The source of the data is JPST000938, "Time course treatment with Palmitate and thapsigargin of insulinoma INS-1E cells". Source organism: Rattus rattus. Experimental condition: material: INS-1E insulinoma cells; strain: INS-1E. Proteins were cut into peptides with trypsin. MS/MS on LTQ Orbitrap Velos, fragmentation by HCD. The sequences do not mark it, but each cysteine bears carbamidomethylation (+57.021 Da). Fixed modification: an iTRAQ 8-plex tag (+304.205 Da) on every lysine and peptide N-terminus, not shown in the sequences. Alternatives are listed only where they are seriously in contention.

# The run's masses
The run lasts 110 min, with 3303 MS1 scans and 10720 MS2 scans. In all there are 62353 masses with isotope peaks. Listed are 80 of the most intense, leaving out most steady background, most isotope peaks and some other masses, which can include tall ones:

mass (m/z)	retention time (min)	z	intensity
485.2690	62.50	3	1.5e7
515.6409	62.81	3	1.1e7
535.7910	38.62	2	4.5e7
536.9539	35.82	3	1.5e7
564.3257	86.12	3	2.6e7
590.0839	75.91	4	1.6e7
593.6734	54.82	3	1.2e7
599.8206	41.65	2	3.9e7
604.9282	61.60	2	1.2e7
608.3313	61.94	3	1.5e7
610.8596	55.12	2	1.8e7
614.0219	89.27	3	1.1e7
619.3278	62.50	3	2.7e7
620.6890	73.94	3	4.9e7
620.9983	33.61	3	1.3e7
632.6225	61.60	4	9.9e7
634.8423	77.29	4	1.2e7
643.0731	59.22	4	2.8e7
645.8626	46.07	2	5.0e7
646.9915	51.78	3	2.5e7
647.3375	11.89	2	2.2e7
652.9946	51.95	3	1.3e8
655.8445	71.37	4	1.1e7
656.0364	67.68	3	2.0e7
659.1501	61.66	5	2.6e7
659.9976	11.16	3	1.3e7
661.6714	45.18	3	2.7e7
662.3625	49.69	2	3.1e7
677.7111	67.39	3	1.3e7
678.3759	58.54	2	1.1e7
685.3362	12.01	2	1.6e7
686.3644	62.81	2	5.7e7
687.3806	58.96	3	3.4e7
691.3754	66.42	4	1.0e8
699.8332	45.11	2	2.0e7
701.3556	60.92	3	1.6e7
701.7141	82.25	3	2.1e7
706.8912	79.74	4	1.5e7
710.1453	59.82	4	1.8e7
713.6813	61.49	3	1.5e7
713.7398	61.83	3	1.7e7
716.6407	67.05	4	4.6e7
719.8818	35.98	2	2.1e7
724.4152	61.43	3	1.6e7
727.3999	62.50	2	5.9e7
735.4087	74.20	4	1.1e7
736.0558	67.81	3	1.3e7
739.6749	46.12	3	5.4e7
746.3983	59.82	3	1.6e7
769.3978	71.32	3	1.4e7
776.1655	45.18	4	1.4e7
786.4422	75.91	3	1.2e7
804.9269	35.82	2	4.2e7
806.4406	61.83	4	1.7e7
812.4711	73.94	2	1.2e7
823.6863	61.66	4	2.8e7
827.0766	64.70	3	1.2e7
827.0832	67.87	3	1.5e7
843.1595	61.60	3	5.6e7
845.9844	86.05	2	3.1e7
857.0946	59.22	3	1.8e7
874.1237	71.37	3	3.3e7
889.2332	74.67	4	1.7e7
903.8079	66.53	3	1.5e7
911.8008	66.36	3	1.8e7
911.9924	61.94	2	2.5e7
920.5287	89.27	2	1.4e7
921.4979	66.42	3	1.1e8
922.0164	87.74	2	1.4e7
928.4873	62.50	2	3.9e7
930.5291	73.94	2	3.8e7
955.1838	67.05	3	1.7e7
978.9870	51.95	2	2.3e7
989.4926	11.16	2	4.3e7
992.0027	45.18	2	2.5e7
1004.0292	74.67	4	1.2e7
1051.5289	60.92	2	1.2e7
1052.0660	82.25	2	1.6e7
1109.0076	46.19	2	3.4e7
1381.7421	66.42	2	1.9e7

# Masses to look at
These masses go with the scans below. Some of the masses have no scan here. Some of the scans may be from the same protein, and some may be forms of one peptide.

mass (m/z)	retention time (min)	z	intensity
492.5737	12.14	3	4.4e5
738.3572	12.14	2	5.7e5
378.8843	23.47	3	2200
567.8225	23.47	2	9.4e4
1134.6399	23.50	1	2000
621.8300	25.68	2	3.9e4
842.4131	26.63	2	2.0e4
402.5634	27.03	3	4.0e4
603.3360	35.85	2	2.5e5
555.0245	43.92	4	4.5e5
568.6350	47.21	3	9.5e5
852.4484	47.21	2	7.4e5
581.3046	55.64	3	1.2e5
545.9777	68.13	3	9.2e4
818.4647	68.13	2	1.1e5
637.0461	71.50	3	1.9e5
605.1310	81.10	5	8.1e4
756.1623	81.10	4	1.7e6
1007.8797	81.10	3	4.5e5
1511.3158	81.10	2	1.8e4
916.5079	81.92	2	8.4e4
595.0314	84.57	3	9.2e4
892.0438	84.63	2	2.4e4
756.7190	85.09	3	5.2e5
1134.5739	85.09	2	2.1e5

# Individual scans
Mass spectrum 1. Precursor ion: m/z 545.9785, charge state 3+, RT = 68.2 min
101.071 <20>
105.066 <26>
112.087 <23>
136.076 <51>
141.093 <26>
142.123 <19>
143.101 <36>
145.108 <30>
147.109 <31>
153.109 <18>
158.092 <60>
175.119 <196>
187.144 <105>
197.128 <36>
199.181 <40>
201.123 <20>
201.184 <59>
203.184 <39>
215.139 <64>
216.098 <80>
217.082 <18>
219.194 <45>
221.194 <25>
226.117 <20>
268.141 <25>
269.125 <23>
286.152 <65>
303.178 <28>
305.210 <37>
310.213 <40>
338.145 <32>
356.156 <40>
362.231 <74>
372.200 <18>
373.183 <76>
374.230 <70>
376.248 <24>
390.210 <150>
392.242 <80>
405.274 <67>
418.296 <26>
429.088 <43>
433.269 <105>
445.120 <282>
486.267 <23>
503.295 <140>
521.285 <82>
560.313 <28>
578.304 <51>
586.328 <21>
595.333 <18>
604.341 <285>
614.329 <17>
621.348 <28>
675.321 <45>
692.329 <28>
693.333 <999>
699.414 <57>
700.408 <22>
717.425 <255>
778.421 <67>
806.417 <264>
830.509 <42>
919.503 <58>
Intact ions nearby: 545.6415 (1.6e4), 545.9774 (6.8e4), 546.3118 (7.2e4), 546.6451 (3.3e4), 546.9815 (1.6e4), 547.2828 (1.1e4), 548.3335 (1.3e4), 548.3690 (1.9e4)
Assignments:
101.07 → imm Q
112.09 → imm R-NH3
158.09 → y1-NH3
175.12 → y1
187.14 → int(LT-CO)
197.13 → int(LT-H2O)
201.12 → int(LS)
215.14 → int(LT)
216.10 → int(SQ)
286.15 → y2-NH3
303.18 → y2
305.21 → cleaved tag
372.20 → y3-H2O
373.18 → y3-NH3
390.21 → y3
392.24 → b1
486.27 → y4-NH3
503.30 → y4
521.29 → b2
578.30 → b3
586.33 → y5-H2O
604.34 → y5
614.33 → y11-NH3(2+)
675.32 → b4-H2O
693.33 → b4
699.41 → y6-H2O
700.41 → y6-H2O isotope
717.43 → y6
778.42 → a5
806.42 → b5
830.51 → y7
919.50 → b6
Likeliest peptide: SEGDLILTLSQR 0.99
Protein: E1A-binding protein p400 (Ep400, A0A0G2JU09, Rattus norvegicus)

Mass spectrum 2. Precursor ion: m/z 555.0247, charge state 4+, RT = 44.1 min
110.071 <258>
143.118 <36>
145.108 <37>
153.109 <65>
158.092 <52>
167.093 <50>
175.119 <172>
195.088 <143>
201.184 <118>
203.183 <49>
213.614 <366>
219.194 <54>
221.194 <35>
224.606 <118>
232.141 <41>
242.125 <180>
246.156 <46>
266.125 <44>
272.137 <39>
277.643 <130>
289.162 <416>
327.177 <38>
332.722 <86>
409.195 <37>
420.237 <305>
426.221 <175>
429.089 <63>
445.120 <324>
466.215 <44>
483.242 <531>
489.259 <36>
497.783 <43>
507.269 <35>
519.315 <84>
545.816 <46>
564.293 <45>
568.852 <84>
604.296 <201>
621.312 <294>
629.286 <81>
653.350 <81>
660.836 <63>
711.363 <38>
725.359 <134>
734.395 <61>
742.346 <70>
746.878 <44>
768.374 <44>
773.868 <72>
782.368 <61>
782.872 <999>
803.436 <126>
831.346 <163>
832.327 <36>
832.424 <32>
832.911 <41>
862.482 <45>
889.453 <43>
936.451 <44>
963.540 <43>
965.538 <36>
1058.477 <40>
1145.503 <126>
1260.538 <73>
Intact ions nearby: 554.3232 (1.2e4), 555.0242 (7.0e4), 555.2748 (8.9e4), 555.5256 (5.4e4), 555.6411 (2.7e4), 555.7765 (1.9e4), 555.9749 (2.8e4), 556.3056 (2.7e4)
Assignments:
110.07 → imm H
158.09 → y1-NH3
167.09 → int(GH-CO)
175.12 → y1
195.09 → int(GH)
213.61 → y4(2+)
232.14 → y2
242.13 → y5(2+)
266.13 → int(AGH)
272.14 → y3-NH3
277.64 → y6(2+)
289.16 → y3
327.18 → y7(2+)
409.20 → y4-NH3
420.24 → b1
426.22 → y4
483.24 → y5
489.26 → b2-H2O
507.27 → b2
564.29 → b3
604.30 → b9(2+)
621.31 → b4
653.35 → y7
660.84 → b10(2+)
725.36 → b11(2+)
734.40 → b5
742.35 → y14(2+)
768.37 → y8
773.87 → b12-H2O(2+)
782.87 → b12(2+)
936.45 → b7
Likeliest peptide: DSGGISDRDLEDVAGHGGR 0.99
Protein: Cd99 protein (Cd99, B4F7A5, Rattus norvegicus)

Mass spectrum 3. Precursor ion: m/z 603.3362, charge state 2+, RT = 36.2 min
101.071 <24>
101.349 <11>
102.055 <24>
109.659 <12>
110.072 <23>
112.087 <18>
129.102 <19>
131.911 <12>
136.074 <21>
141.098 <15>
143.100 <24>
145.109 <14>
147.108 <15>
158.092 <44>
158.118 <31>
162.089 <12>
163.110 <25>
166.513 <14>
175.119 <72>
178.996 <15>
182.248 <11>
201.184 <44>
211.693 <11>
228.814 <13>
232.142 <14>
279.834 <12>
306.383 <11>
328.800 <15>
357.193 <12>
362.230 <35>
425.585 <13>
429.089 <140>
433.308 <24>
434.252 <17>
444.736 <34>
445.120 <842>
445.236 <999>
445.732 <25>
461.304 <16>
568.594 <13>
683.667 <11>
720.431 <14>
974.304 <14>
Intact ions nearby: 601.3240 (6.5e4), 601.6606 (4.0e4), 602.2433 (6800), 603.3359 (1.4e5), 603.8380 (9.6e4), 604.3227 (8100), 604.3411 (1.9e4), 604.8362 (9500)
Assignments:
102.06 → imm E
112.09 → imm R-NH3
158.09 → y1-NH3
175.12 → y1
232.14 → y2
362.23 → b1
Likeliest peptide: GAAEGARGGR 0.80
Protein: Symplekin scaffold protein (Sympk, A0A0G2K1E5, Rattus norvegicus), if the peptide is right

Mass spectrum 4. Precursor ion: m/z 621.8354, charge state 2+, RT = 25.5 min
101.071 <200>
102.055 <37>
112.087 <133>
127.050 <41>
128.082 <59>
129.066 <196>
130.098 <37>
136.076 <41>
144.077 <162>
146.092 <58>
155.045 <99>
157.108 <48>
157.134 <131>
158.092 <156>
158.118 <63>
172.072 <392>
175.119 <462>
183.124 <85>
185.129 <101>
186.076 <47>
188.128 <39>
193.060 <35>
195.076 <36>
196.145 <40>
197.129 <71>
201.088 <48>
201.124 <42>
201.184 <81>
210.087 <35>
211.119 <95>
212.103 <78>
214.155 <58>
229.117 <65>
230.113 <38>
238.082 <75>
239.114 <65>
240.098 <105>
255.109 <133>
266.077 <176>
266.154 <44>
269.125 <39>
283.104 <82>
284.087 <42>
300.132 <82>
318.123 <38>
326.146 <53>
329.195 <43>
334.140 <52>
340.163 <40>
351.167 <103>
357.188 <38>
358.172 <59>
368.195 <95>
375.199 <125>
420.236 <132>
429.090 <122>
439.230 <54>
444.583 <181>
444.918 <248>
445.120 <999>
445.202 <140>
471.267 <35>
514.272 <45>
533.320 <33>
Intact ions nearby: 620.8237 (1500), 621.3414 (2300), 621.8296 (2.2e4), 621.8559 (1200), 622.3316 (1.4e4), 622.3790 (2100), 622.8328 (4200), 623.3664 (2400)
Assignments: nothing assigned
Likeliest peptide: unassigned

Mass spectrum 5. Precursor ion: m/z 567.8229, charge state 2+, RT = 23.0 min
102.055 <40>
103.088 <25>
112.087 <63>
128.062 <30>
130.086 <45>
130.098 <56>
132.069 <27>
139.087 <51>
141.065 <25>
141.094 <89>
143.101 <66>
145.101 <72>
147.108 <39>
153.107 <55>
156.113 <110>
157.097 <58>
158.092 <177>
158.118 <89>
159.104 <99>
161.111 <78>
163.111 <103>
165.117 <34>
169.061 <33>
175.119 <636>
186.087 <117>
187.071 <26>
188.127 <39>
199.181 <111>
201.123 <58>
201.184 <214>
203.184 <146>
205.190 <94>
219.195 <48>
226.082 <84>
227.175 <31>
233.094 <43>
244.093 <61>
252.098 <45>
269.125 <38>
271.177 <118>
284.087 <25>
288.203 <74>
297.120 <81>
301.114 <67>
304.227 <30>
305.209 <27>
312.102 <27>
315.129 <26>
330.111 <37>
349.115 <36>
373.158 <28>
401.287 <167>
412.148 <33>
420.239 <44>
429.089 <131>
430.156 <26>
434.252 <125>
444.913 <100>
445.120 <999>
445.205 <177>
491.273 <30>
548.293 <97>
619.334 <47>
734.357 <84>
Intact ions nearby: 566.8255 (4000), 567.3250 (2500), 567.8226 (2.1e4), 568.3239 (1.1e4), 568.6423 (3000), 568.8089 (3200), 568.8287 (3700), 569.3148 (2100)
Assignments:
102.06 → imm E
112.09 → imm R-NH3
158.09 → y1-NH3
175.12 → y1
271.18 → y2-NH3
288.20 → y2
301.11 → int(NAD)
305.21 → cleaved tag
401.29 → y3
434.25 → b1
548.29 → b2
619.33 → b3
734.36 → b4
Likeliest peptide: ENADIIR 0.99
Protein: ATPase family AAA domain-containing protein 3A (Atad3a, Q3KRE0, Rattus norvegicus)

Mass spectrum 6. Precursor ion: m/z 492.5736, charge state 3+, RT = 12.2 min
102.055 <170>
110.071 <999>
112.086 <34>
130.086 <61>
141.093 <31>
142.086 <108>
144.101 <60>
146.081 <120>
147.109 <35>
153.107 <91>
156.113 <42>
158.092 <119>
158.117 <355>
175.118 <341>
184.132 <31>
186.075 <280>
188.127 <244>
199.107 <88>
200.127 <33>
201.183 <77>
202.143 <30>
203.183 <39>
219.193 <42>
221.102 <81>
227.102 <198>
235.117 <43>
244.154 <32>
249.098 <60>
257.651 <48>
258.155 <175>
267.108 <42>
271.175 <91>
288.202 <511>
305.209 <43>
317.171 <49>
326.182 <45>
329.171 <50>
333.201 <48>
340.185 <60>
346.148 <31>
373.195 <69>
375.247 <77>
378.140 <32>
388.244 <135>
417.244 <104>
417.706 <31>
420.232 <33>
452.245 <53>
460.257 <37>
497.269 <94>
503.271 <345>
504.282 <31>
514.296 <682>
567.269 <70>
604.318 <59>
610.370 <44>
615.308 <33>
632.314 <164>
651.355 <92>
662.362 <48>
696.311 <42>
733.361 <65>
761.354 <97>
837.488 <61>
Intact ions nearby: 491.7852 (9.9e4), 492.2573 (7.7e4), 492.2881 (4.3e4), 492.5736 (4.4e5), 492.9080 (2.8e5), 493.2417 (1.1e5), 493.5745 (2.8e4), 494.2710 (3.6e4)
Assignments:
102.06 → imm E
110.07 → imm H
112.09 → imm R-NH3
158.09 → y1-NH3
175.12 → y1
199.11 → int(PE-CO)
227.10 → int(PE)
235.12 → int(HP)
249.10 → int(EH-H2O)
257.65 → y4(2+)
267.11 → int(EH)
271.18 → y2-NH3
288.20 → y2
305.21 → cleaved tag
326.18 → y5(2+)
340.19 → int(PEL)
417.24 → y3
452.25 → b1
497.27 → y4-NH3
503.27 → b2-CH4SO
504.28 → b2-CH4SO isotope
514.30 → y4
567.27 → b2
632.31 → b3-CH4SO
651.36 → y5
696.31 → b3
761.35 → b4-CH4SO
Likeliest peptide: M(+15.99)DEEHPELR 0.99
Protein: Secernin-1 (Scrn1, Q6AY84, Rattus norvegicus)

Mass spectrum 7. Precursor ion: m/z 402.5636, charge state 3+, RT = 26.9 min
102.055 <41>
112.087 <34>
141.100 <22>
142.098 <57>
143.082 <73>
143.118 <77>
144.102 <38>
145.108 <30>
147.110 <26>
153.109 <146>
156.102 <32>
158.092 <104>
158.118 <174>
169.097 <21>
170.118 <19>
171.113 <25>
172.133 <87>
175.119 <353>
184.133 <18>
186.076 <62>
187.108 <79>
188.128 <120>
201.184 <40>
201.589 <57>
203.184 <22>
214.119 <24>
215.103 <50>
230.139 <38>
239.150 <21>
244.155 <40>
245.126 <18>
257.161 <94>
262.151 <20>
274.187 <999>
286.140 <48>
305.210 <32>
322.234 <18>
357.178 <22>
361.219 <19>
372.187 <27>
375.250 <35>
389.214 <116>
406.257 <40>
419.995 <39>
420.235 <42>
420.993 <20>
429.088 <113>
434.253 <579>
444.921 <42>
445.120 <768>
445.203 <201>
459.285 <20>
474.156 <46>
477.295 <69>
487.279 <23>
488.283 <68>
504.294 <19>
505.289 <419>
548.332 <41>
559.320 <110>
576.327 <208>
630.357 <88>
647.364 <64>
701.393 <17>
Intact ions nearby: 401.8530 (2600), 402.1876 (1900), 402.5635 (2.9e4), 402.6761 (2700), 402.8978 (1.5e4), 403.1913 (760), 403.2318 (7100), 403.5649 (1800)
Assignments:
102.06 → imm E
112.09 → imm R-NH3
143.08 → int(AA)
143.12 → int(AV-CO)
158.09 → y1-NH3
171.11 → int(AV)
175.12 → y1
187.11 → int(VD-CO)
214.12 → int(AAA)
215.10 → int(VD)
257.16 → y2-NH3
274.19 → y2
286.14 → int(AVD)
305.21 → cleaved tag
357.18 → int(AAVD)
372.19 → y3-NH3
389.21 → y3
406.26 → a1
434.25 → b1
477.30 → a2
487.28 → b2-H2O
488.28 → y4
505.29 → b2
548.33 → a3
559.32 → y5
576.33 → b3
630.36 → y6
647.36 → b4
701.39 → y7
Likeliest peptide: EAAAAVDVR 0.99
Protein: Disco-interacting protein 2 homolog C (Dip2c, D3ZZB0, Rattus norvegicus)

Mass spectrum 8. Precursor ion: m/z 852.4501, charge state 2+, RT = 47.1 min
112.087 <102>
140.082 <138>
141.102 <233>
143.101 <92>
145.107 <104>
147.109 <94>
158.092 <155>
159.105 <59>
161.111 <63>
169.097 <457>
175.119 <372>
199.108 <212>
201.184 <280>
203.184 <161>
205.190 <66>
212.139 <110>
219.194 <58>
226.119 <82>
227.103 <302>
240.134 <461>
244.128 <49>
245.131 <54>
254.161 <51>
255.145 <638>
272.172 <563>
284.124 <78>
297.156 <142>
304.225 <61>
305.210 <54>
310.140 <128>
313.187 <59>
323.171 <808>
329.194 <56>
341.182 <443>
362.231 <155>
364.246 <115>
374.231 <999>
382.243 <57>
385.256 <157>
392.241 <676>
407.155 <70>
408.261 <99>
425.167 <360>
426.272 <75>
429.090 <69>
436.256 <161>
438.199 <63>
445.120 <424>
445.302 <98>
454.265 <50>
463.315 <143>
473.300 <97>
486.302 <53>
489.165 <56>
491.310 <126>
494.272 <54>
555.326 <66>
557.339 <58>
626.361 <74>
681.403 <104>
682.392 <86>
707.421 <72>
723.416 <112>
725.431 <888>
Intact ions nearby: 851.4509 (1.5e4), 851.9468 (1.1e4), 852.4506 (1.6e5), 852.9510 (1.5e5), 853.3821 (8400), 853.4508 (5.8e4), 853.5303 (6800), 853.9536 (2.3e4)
Assignments:
112.09 → imm R-NH3
158.09 → y1-NH3
175.12 → y1
226.12 → int(AAT-H2O)
240.13 → int(PAA)
244.13 → int(AAT)
254.16 → y2-H2O
255.15 → y2-NH3
272.17 → y2
284.12 → int(DPA)
305.21 → cleaved tag
341.18 → int(PAAT)
364.25 → a1
385.26 → y3
392.24 → b1
454.27 → int(PAATI)
463.32 → a2
473.30 → b2-H2O
486.30 → y4
489.17 → int(PEM(+15.99)D)
491.31 → b2
557.34 → y5
707.42 → y7-H2O
725.43 → y7
Likeliest peptide: SVPEM(+15.99)DPAATIPR 0.99
Protein: Target of myb1 like 2 membrane trafficking protein (Tom1l2, A0A8I5ZP70, Rattus norvegicus)

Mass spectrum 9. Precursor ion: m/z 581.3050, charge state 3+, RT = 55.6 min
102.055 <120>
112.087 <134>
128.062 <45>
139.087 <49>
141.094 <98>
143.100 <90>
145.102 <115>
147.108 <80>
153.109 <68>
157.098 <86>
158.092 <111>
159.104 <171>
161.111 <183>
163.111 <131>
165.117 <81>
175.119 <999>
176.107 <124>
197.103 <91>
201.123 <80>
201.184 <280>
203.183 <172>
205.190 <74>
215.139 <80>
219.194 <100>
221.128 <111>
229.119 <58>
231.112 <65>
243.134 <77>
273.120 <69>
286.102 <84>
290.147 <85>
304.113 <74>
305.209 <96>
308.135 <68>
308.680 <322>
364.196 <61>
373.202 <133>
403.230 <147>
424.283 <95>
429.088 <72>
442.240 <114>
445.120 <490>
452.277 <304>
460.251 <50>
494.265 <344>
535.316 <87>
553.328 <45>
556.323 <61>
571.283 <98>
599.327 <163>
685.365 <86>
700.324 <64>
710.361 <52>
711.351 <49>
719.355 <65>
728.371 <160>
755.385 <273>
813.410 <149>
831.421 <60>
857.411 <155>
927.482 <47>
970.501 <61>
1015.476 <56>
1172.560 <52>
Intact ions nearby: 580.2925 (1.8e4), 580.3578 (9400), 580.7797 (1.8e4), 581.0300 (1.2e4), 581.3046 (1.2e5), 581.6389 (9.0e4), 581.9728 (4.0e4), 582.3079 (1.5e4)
Assignments:
102.06 → imm E
112.09 → imm R-NH3
158.09 → y1-NH3
175.12 → y1
201.12 → int(DL-CO)
215.14 → int(LE-CO)
229.12 → int(DL)
243.13 → int(LE)
273.12 → y2-NH3
286.10 → int(TSD-H2O)
290.15 → y2
304.11 → int(TSD)
305.21 → cleaved tag
308.68 → y5(2+)
364.20 → y6-H2O(2+)
373.20 → y6(2+)
403.23 → y3
424.28 → a1
442.24 → int(GRLD)
452.28 → b1
494.27 → y8(2+)
535.32 → b2-H2O
553.33 → b2
599.33 → y5-NH3
728.37 → y6-NH3
755.39 → b4
857.41 → y7-NH3
970.50 → y8-NH3
1172.56 → y10-NH3
Likeliest peptide: FTSDLEEGRLDR 0.99
Protein: Signal-induced proliferation-associated 1-like protein 2 (Sipa1l2, Q5JCS6, Rattus norvegicus)

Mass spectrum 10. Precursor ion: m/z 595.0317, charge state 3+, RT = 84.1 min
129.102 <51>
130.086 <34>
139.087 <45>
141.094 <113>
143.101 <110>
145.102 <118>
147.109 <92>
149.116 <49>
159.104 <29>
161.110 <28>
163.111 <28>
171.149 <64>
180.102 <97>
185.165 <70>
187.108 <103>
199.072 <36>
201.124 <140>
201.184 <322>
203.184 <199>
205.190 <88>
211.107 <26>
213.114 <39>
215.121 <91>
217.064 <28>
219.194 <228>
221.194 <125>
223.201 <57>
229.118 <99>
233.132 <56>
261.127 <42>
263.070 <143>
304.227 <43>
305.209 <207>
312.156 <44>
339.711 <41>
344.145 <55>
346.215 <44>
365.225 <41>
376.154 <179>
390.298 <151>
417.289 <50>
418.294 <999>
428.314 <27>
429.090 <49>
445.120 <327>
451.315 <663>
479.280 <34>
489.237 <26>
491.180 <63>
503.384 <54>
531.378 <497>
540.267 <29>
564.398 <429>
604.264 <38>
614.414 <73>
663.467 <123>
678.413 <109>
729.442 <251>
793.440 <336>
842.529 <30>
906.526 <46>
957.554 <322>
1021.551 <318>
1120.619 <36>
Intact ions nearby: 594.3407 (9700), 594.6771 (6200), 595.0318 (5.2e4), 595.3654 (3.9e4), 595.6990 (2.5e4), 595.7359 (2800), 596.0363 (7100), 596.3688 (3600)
Assignments:
201.12 → int(DL-CO)
229.12 → int(DL)
233.13 → int(LM(+15.99)-CO)
261.13 → int(LM(+15.99))
263.07 → int(M(+15.99)D)
305.21 → cleaved tag
344.15 → int(DLD)
376.15 → int(LM(+15.99)D)
390.30 → a1
418.29 → b1
451.32 → y1
489.24 → int(LM(+15.99)DL)
491.18 → int(M(+15.99)DLD)
503.38 → a2
531.38 → b2
564.40 → y2
614.41 → b3-CH4SO
663.47 → y3
678.41 → b3
729.44 → b4-CH4SO
793.44 → b4
842.53 → b5-CH4SO
906.53 → b5
957.55 → b6-CH4SO
1021.55 → b6
1120.62 → b7
Likeliest peptide: ILM(+15.99)DLDVVLK 0.99
Protein: Dual specificity mitogen-activated protein kinase kinase 7 (Map2k7, Q4KSH7, Rattus norvegicus)

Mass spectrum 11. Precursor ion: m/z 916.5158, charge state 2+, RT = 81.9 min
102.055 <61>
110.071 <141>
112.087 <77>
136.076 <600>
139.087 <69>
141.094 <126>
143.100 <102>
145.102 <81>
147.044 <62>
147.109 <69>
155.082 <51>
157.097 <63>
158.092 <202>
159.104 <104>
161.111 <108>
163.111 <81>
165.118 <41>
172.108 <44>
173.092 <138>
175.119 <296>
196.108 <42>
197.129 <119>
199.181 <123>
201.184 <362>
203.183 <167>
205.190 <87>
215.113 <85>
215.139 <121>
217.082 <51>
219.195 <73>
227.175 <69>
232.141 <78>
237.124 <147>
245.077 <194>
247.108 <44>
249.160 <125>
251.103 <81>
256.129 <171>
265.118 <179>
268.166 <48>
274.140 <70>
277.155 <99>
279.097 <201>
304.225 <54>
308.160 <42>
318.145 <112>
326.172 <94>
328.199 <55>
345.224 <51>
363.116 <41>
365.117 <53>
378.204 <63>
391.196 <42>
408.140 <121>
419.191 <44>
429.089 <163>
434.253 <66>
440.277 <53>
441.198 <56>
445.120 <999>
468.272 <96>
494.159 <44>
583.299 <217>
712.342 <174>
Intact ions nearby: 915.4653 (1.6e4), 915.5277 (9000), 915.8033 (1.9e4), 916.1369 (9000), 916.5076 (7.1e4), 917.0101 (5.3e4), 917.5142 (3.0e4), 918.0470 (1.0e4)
Assignments:
102.06 → imm E
112.09 → imm R-NH3
136.08 → imm Y
158.09 → y1-NH3
175.12 → y1
215.11 → y2-NH3
232.14 → y2
256.13 → int(TAT-H2O)
274.14 → int(TAT)
328.20 → y3-NH3
345.22 → y3
378.20 → int(TYL)
440.28 → a1
468.27 → b1
583.30 → b2
712.34 → b3
Likeliest peptide: YDEITATYLLLGR 0.90
Protein: MAP/microtubule affinity-regulating kinase 3 (Mark3, Q8VHF0, Rattus norvegicus)

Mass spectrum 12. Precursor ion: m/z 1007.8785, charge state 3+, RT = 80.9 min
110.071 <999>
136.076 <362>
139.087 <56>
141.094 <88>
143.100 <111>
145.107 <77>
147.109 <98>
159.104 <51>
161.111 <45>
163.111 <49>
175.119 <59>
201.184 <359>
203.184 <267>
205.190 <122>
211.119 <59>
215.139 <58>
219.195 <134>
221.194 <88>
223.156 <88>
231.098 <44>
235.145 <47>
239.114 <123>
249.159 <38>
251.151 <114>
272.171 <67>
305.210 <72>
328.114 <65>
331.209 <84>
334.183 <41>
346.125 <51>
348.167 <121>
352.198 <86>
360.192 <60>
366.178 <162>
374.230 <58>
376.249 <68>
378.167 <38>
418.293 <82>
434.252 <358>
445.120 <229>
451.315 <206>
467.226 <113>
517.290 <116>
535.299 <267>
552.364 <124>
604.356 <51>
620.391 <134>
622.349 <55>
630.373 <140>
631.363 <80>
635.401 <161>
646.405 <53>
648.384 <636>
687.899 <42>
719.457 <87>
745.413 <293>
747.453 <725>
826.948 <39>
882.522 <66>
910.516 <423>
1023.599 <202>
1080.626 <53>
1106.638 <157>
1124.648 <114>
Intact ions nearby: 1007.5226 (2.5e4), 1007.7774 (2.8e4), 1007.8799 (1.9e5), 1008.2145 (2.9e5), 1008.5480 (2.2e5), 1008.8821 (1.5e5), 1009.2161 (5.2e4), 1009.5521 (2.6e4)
Assignments:
110.07 → imm H
136.08 → imm Y
211.12 → int(TH-CO)
215.14 → int(TL)
223.16 → int(HL-CO)
231.10 → int(TE)
239.11 → int(TH)
251.15 → int(HL)
305.21 → cleaved tag
328.11 → int(DTE-H2O)
334.18 → int(LTH-H2O)
346.13 → int(DTE)
352.20 → int(LTH)
366.18 → int(HLD)
378.17 → int(DYV)
434.25 → b1
451.32 → y1
467.23 → int(THLD)
517.29 → b2-H2O
535.30 → b2
552.36 → y2
620.39 → a3
622.35 → b8-H2O(2+)
630.37 → b3-H2O
631.36 → b8(2+)
635.40 → y3-CH4SO
648.38 → b3
687.90 → b9(2+)
719.46 → a4
745.41 → b10(2+)
747.45 → b4
826.95 → b11(2+)
882.52 → a5
910.52 → b5
1023.60 → b6
1106.64 → b7-H2O
1124.65 → b7
Likeliest peptide: ETLVYLTHLDYVDTEIIM(+15.99)TK 0.99
Protein: Exportin-1 (Xpo1, Q80U96, Rattus norvegicus)

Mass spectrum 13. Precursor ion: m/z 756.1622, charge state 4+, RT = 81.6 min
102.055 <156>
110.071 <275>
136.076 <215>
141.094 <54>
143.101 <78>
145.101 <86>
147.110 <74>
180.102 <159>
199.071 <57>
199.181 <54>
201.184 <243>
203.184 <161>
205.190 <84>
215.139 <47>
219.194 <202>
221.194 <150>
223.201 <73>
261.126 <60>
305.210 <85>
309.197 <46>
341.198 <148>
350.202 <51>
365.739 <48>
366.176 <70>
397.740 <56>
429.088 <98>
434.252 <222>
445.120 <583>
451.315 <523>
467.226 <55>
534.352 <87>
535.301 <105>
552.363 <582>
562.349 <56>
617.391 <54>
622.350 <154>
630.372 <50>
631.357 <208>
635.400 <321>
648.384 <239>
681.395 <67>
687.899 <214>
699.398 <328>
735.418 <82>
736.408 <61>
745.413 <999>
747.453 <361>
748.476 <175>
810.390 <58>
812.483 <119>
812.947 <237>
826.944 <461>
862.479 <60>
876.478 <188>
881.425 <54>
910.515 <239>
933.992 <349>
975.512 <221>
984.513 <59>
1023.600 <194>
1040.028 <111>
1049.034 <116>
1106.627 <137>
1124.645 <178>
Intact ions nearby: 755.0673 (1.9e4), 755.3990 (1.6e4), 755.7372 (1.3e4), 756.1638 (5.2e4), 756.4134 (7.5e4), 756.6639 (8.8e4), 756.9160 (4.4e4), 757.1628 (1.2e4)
The same neutral mass as scan 12, at another charge. The peaks in common include that scan's b6, b7, b8(2+), b9(2+), b10(2+), b11(2+), y1 and y2.
Assignments:
102.06 → imm E
110.07 → imm H
136.08 → imm Y
215.14 → int(TL)
261.13 → int(IM(+15.99))
305.21 → cleaved tag
341.20 → y3-H2O(2+)
350.20 → y3(2+)
366.18 → int(HLD)
397.74 → y4-H2O(2+)
434.25 → b1
451.32 → y1
467.23 → int(THLD)
534.35 → y2-H2O
535.30 → b2
552.36 → y2
622.35 → b8-H2O(2+)
630.37 → b3-H2O
631.36 → b8(2+)
635.40 → y3-CH4SO
648.38 → b3
681.40 → y3-H2O
687.90 → b9(2+)
699.40 → y3
736.41 → b10-H2O(2+)
745.41 → b10(2+)
747.45 → b4
748.48 → y4-CH4SO
812.48 → y4
826.94 → b11(2+)
876.48 → b12(2+)
910.52 → b5
933.99 → b13(2+)
975.51 → b14-H2O(2+)
984.51 → b14(2+)
1023.60 → b6
1040.03 → b15-H2O(2+)
1049.03 → b15(2+)
1106.63 → b7-H2O
1124.65 → b7
Likeliest peptide: ETLVYLTHLDYVDTEIIM(+15.99)TK 0.99
Protein: Exportin-1 (Xpo1, Q80U96, Rattus norvegicus)

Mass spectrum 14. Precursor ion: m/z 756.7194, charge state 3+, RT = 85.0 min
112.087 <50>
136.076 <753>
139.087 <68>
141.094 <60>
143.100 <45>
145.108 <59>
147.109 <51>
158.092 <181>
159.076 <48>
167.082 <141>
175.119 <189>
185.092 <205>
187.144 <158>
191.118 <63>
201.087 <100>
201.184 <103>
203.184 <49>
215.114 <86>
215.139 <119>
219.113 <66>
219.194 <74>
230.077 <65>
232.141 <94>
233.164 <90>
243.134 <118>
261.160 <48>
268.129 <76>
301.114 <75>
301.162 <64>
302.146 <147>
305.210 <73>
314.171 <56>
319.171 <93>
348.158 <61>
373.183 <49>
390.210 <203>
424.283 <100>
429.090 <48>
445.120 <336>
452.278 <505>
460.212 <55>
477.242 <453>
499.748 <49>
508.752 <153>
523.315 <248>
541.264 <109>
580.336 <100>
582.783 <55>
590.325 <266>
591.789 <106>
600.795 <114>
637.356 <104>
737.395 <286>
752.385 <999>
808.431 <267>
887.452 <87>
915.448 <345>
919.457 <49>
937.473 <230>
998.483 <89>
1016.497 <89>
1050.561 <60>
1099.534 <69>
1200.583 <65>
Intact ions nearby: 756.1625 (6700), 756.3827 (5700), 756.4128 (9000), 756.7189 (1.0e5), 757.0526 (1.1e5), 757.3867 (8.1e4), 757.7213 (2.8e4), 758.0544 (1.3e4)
Assignments:
112.09 → imm R-NH3
136.08 → imm Y
158.09 → y1-NH3
159.08 → int(SA)
175.12 → y1
187.14 → int(TL-CO)
191.12 → int(AF-CO)
201.09 → int(EA)
215.11 → y2-NH3
215.14 → int(TL)
219.11 → int(AF)
230.08 → int(GGD)
232.14 → y2
233.16 → int(FI-CO)
243.13 → int(LE)
261.16 → int(FI)
301.11 → int(AGGD)
301.16 → y3-H2O
302.15 → y3-NH3
305.21 → cleaved tag
314.17 → int(LEA)
319.17 → y3
348.16 → int(EAF)
373.18 → y4-NH3
390.21 → y4
424.28 → a1
452.28 → b1
460.21 → y5-NH3
477.24 → y5
523.32 → b2
580.34 → b3
590.33 → y6
637.36 → b4
737.40 → y7
752.39 → b5
808.43 → y8
887.45 → a6
915.45 → b6
919.46 → y9-H2O
937.47 → y9
998.48 → b7-H2O
1016.50 → b7
1050.56 → y10
1099.53 → b8-H2O
1200.58 → b9-H2O
Likeliest peptide: FAGGDYTTTLEAFISASGR 0.99
Protein: Bifunctional glutamate/proline--tRNA ligase (Eprs1, A0A8I6GJ92, Rattus norvegicus)

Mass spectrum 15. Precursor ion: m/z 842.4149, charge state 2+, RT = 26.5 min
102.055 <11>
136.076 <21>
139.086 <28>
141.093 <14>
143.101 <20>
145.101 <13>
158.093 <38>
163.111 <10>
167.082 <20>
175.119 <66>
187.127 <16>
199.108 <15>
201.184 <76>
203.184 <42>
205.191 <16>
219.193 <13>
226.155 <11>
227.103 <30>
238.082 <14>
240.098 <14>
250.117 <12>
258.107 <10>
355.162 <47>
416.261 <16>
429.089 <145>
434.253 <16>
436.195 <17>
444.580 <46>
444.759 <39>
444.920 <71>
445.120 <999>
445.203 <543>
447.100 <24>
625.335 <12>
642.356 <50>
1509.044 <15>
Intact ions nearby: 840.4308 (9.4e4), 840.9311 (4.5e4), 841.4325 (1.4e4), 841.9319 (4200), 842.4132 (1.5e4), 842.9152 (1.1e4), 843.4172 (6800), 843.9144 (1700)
Assignments: nothing assigned
Likeliest peptide: no peptide assigned

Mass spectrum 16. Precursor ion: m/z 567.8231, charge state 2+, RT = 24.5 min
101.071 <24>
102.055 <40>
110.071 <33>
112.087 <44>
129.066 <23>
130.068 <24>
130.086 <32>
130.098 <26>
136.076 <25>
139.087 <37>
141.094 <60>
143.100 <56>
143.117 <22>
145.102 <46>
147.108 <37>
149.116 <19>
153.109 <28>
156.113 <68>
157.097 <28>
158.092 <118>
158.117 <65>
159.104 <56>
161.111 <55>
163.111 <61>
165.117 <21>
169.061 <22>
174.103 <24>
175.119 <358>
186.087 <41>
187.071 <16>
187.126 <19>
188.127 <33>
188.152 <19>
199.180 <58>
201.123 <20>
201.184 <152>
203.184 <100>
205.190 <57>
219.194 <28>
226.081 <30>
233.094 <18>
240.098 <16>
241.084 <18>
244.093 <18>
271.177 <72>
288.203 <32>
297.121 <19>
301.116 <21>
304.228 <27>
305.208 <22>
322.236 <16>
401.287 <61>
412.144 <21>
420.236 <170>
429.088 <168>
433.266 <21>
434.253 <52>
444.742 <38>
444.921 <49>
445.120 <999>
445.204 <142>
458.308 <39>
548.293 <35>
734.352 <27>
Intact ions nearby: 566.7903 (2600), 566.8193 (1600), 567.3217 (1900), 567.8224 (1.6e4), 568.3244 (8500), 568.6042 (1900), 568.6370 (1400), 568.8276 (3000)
Same precursor as scan 5, but 2 min later. Recurring here: scan 5's b1, b2, b4, y1, y2 and y3.
Assignments:
102.06 → imm E
112.09 → imm R-NH3
158.09 → y1-NH3
175.12 → y1
271.18 → y2-NH3
288.20 → y2
305.21 → cleaved tag
401.29 → y3
434.25 → b1
548.29 → b2
734.35 → b4
Likeliest peptide: ENADIIR 0.90 / DQEAVLR 0.05
Protein: ATPase family AAA domain-containing protein 3A (Atad3a, Q3KRE0, Rattus norvegicus)

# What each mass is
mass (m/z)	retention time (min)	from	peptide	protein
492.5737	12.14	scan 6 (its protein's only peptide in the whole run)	M(+15.99)DEEHPELR	Scrn1 (rests on one peptide)
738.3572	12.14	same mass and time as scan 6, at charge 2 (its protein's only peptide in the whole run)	M(+15.99)DEEHPELR	Scrn1 (rests on one peptide)
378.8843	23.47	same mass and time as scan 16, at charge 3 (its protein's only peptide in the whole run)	ENADIIR	Atad3a (rests on one peptide)
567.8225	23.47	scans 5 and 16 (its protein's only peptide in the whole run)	ENADIIR	Atad3a (rests on one peptide)
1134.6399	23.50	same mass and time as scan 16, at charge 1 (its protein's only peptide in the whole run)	ENADIIR	Atad3a (rests on one peptide)
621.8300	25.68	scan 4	unassigned	-
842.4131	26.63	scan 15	unassigned	-
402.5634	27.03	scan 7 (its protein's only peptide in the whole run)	EAAAAVDVR	Dip2c (rests on one peptide)
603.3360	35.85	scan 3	GAAEGARGGR (uncertain)	Sympk, if the peptide is right
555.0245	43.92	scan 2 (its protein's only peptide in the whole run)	DSGGISDRDLEDVAGHGGR	Cd99 (rests on one peptide)
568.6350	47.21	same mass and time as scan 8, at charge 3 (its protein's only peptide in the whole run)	SVPEM(+15.99)DPAATIPR	Tom1l2 (rests on one peptide)
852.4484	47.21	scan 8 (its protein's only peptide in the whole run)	SVPEM(+15.99)DPAATIPR	Tom1l2 (rests on one peptide)
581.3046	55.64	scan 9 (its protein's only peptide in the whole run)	FTSDLEEGRLDR	Sipa1l2 (rests on one peptide)
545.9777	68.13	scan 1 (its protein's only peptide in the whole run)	SEGDLILTLSQR	Ep400 (rests on one peptide)
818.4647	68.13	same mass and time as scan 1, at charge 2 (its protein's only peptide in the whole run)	SEGDLILTLSQR	Ep400 (rests on one peptide)
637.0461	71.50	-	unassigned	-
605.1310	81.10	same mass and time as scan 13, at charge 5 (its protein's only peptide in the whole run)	ETLVYLTHLDYVDTEIIM(+15.99)TK	Xpo1 (rests on one peptide)
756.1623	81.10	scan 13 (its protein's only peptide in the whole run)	ETLVYLTHLDYVDTEIIM(+15.99)TK	Xpo1 (rests on one peptide)
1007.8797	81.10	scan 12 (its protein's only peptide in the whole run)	ETLVYLTHLDYVDTEIIM(+15.99)TK	Xpo1 (rests on one peptide)
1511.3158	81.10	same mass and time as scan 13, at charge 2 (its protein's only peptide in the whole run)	ETLVYLTHLDYVDTEIIM(+15.99)TK	Xpo1 (rests on one peptide)
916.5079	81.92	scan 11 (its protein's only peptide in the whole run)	YDEITATYLLLGR	Mark3 (rests on one peptide)
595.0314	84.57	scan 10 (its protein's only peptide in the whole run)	ILM(+15.99)DLDVVLK	Map2k7 (rests on one peptide)
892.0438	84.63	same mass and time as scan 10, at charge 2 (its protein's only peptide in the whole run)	ILM(+15.99)DLDVVLK	Map2k7 (rests on one peptide)
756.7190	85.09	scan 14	FAGGDYTTTLEAFISASGR	Eprs1
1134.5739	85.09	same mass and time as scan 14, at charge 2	FAGGDYTTTLEAFISASGR	Eprs1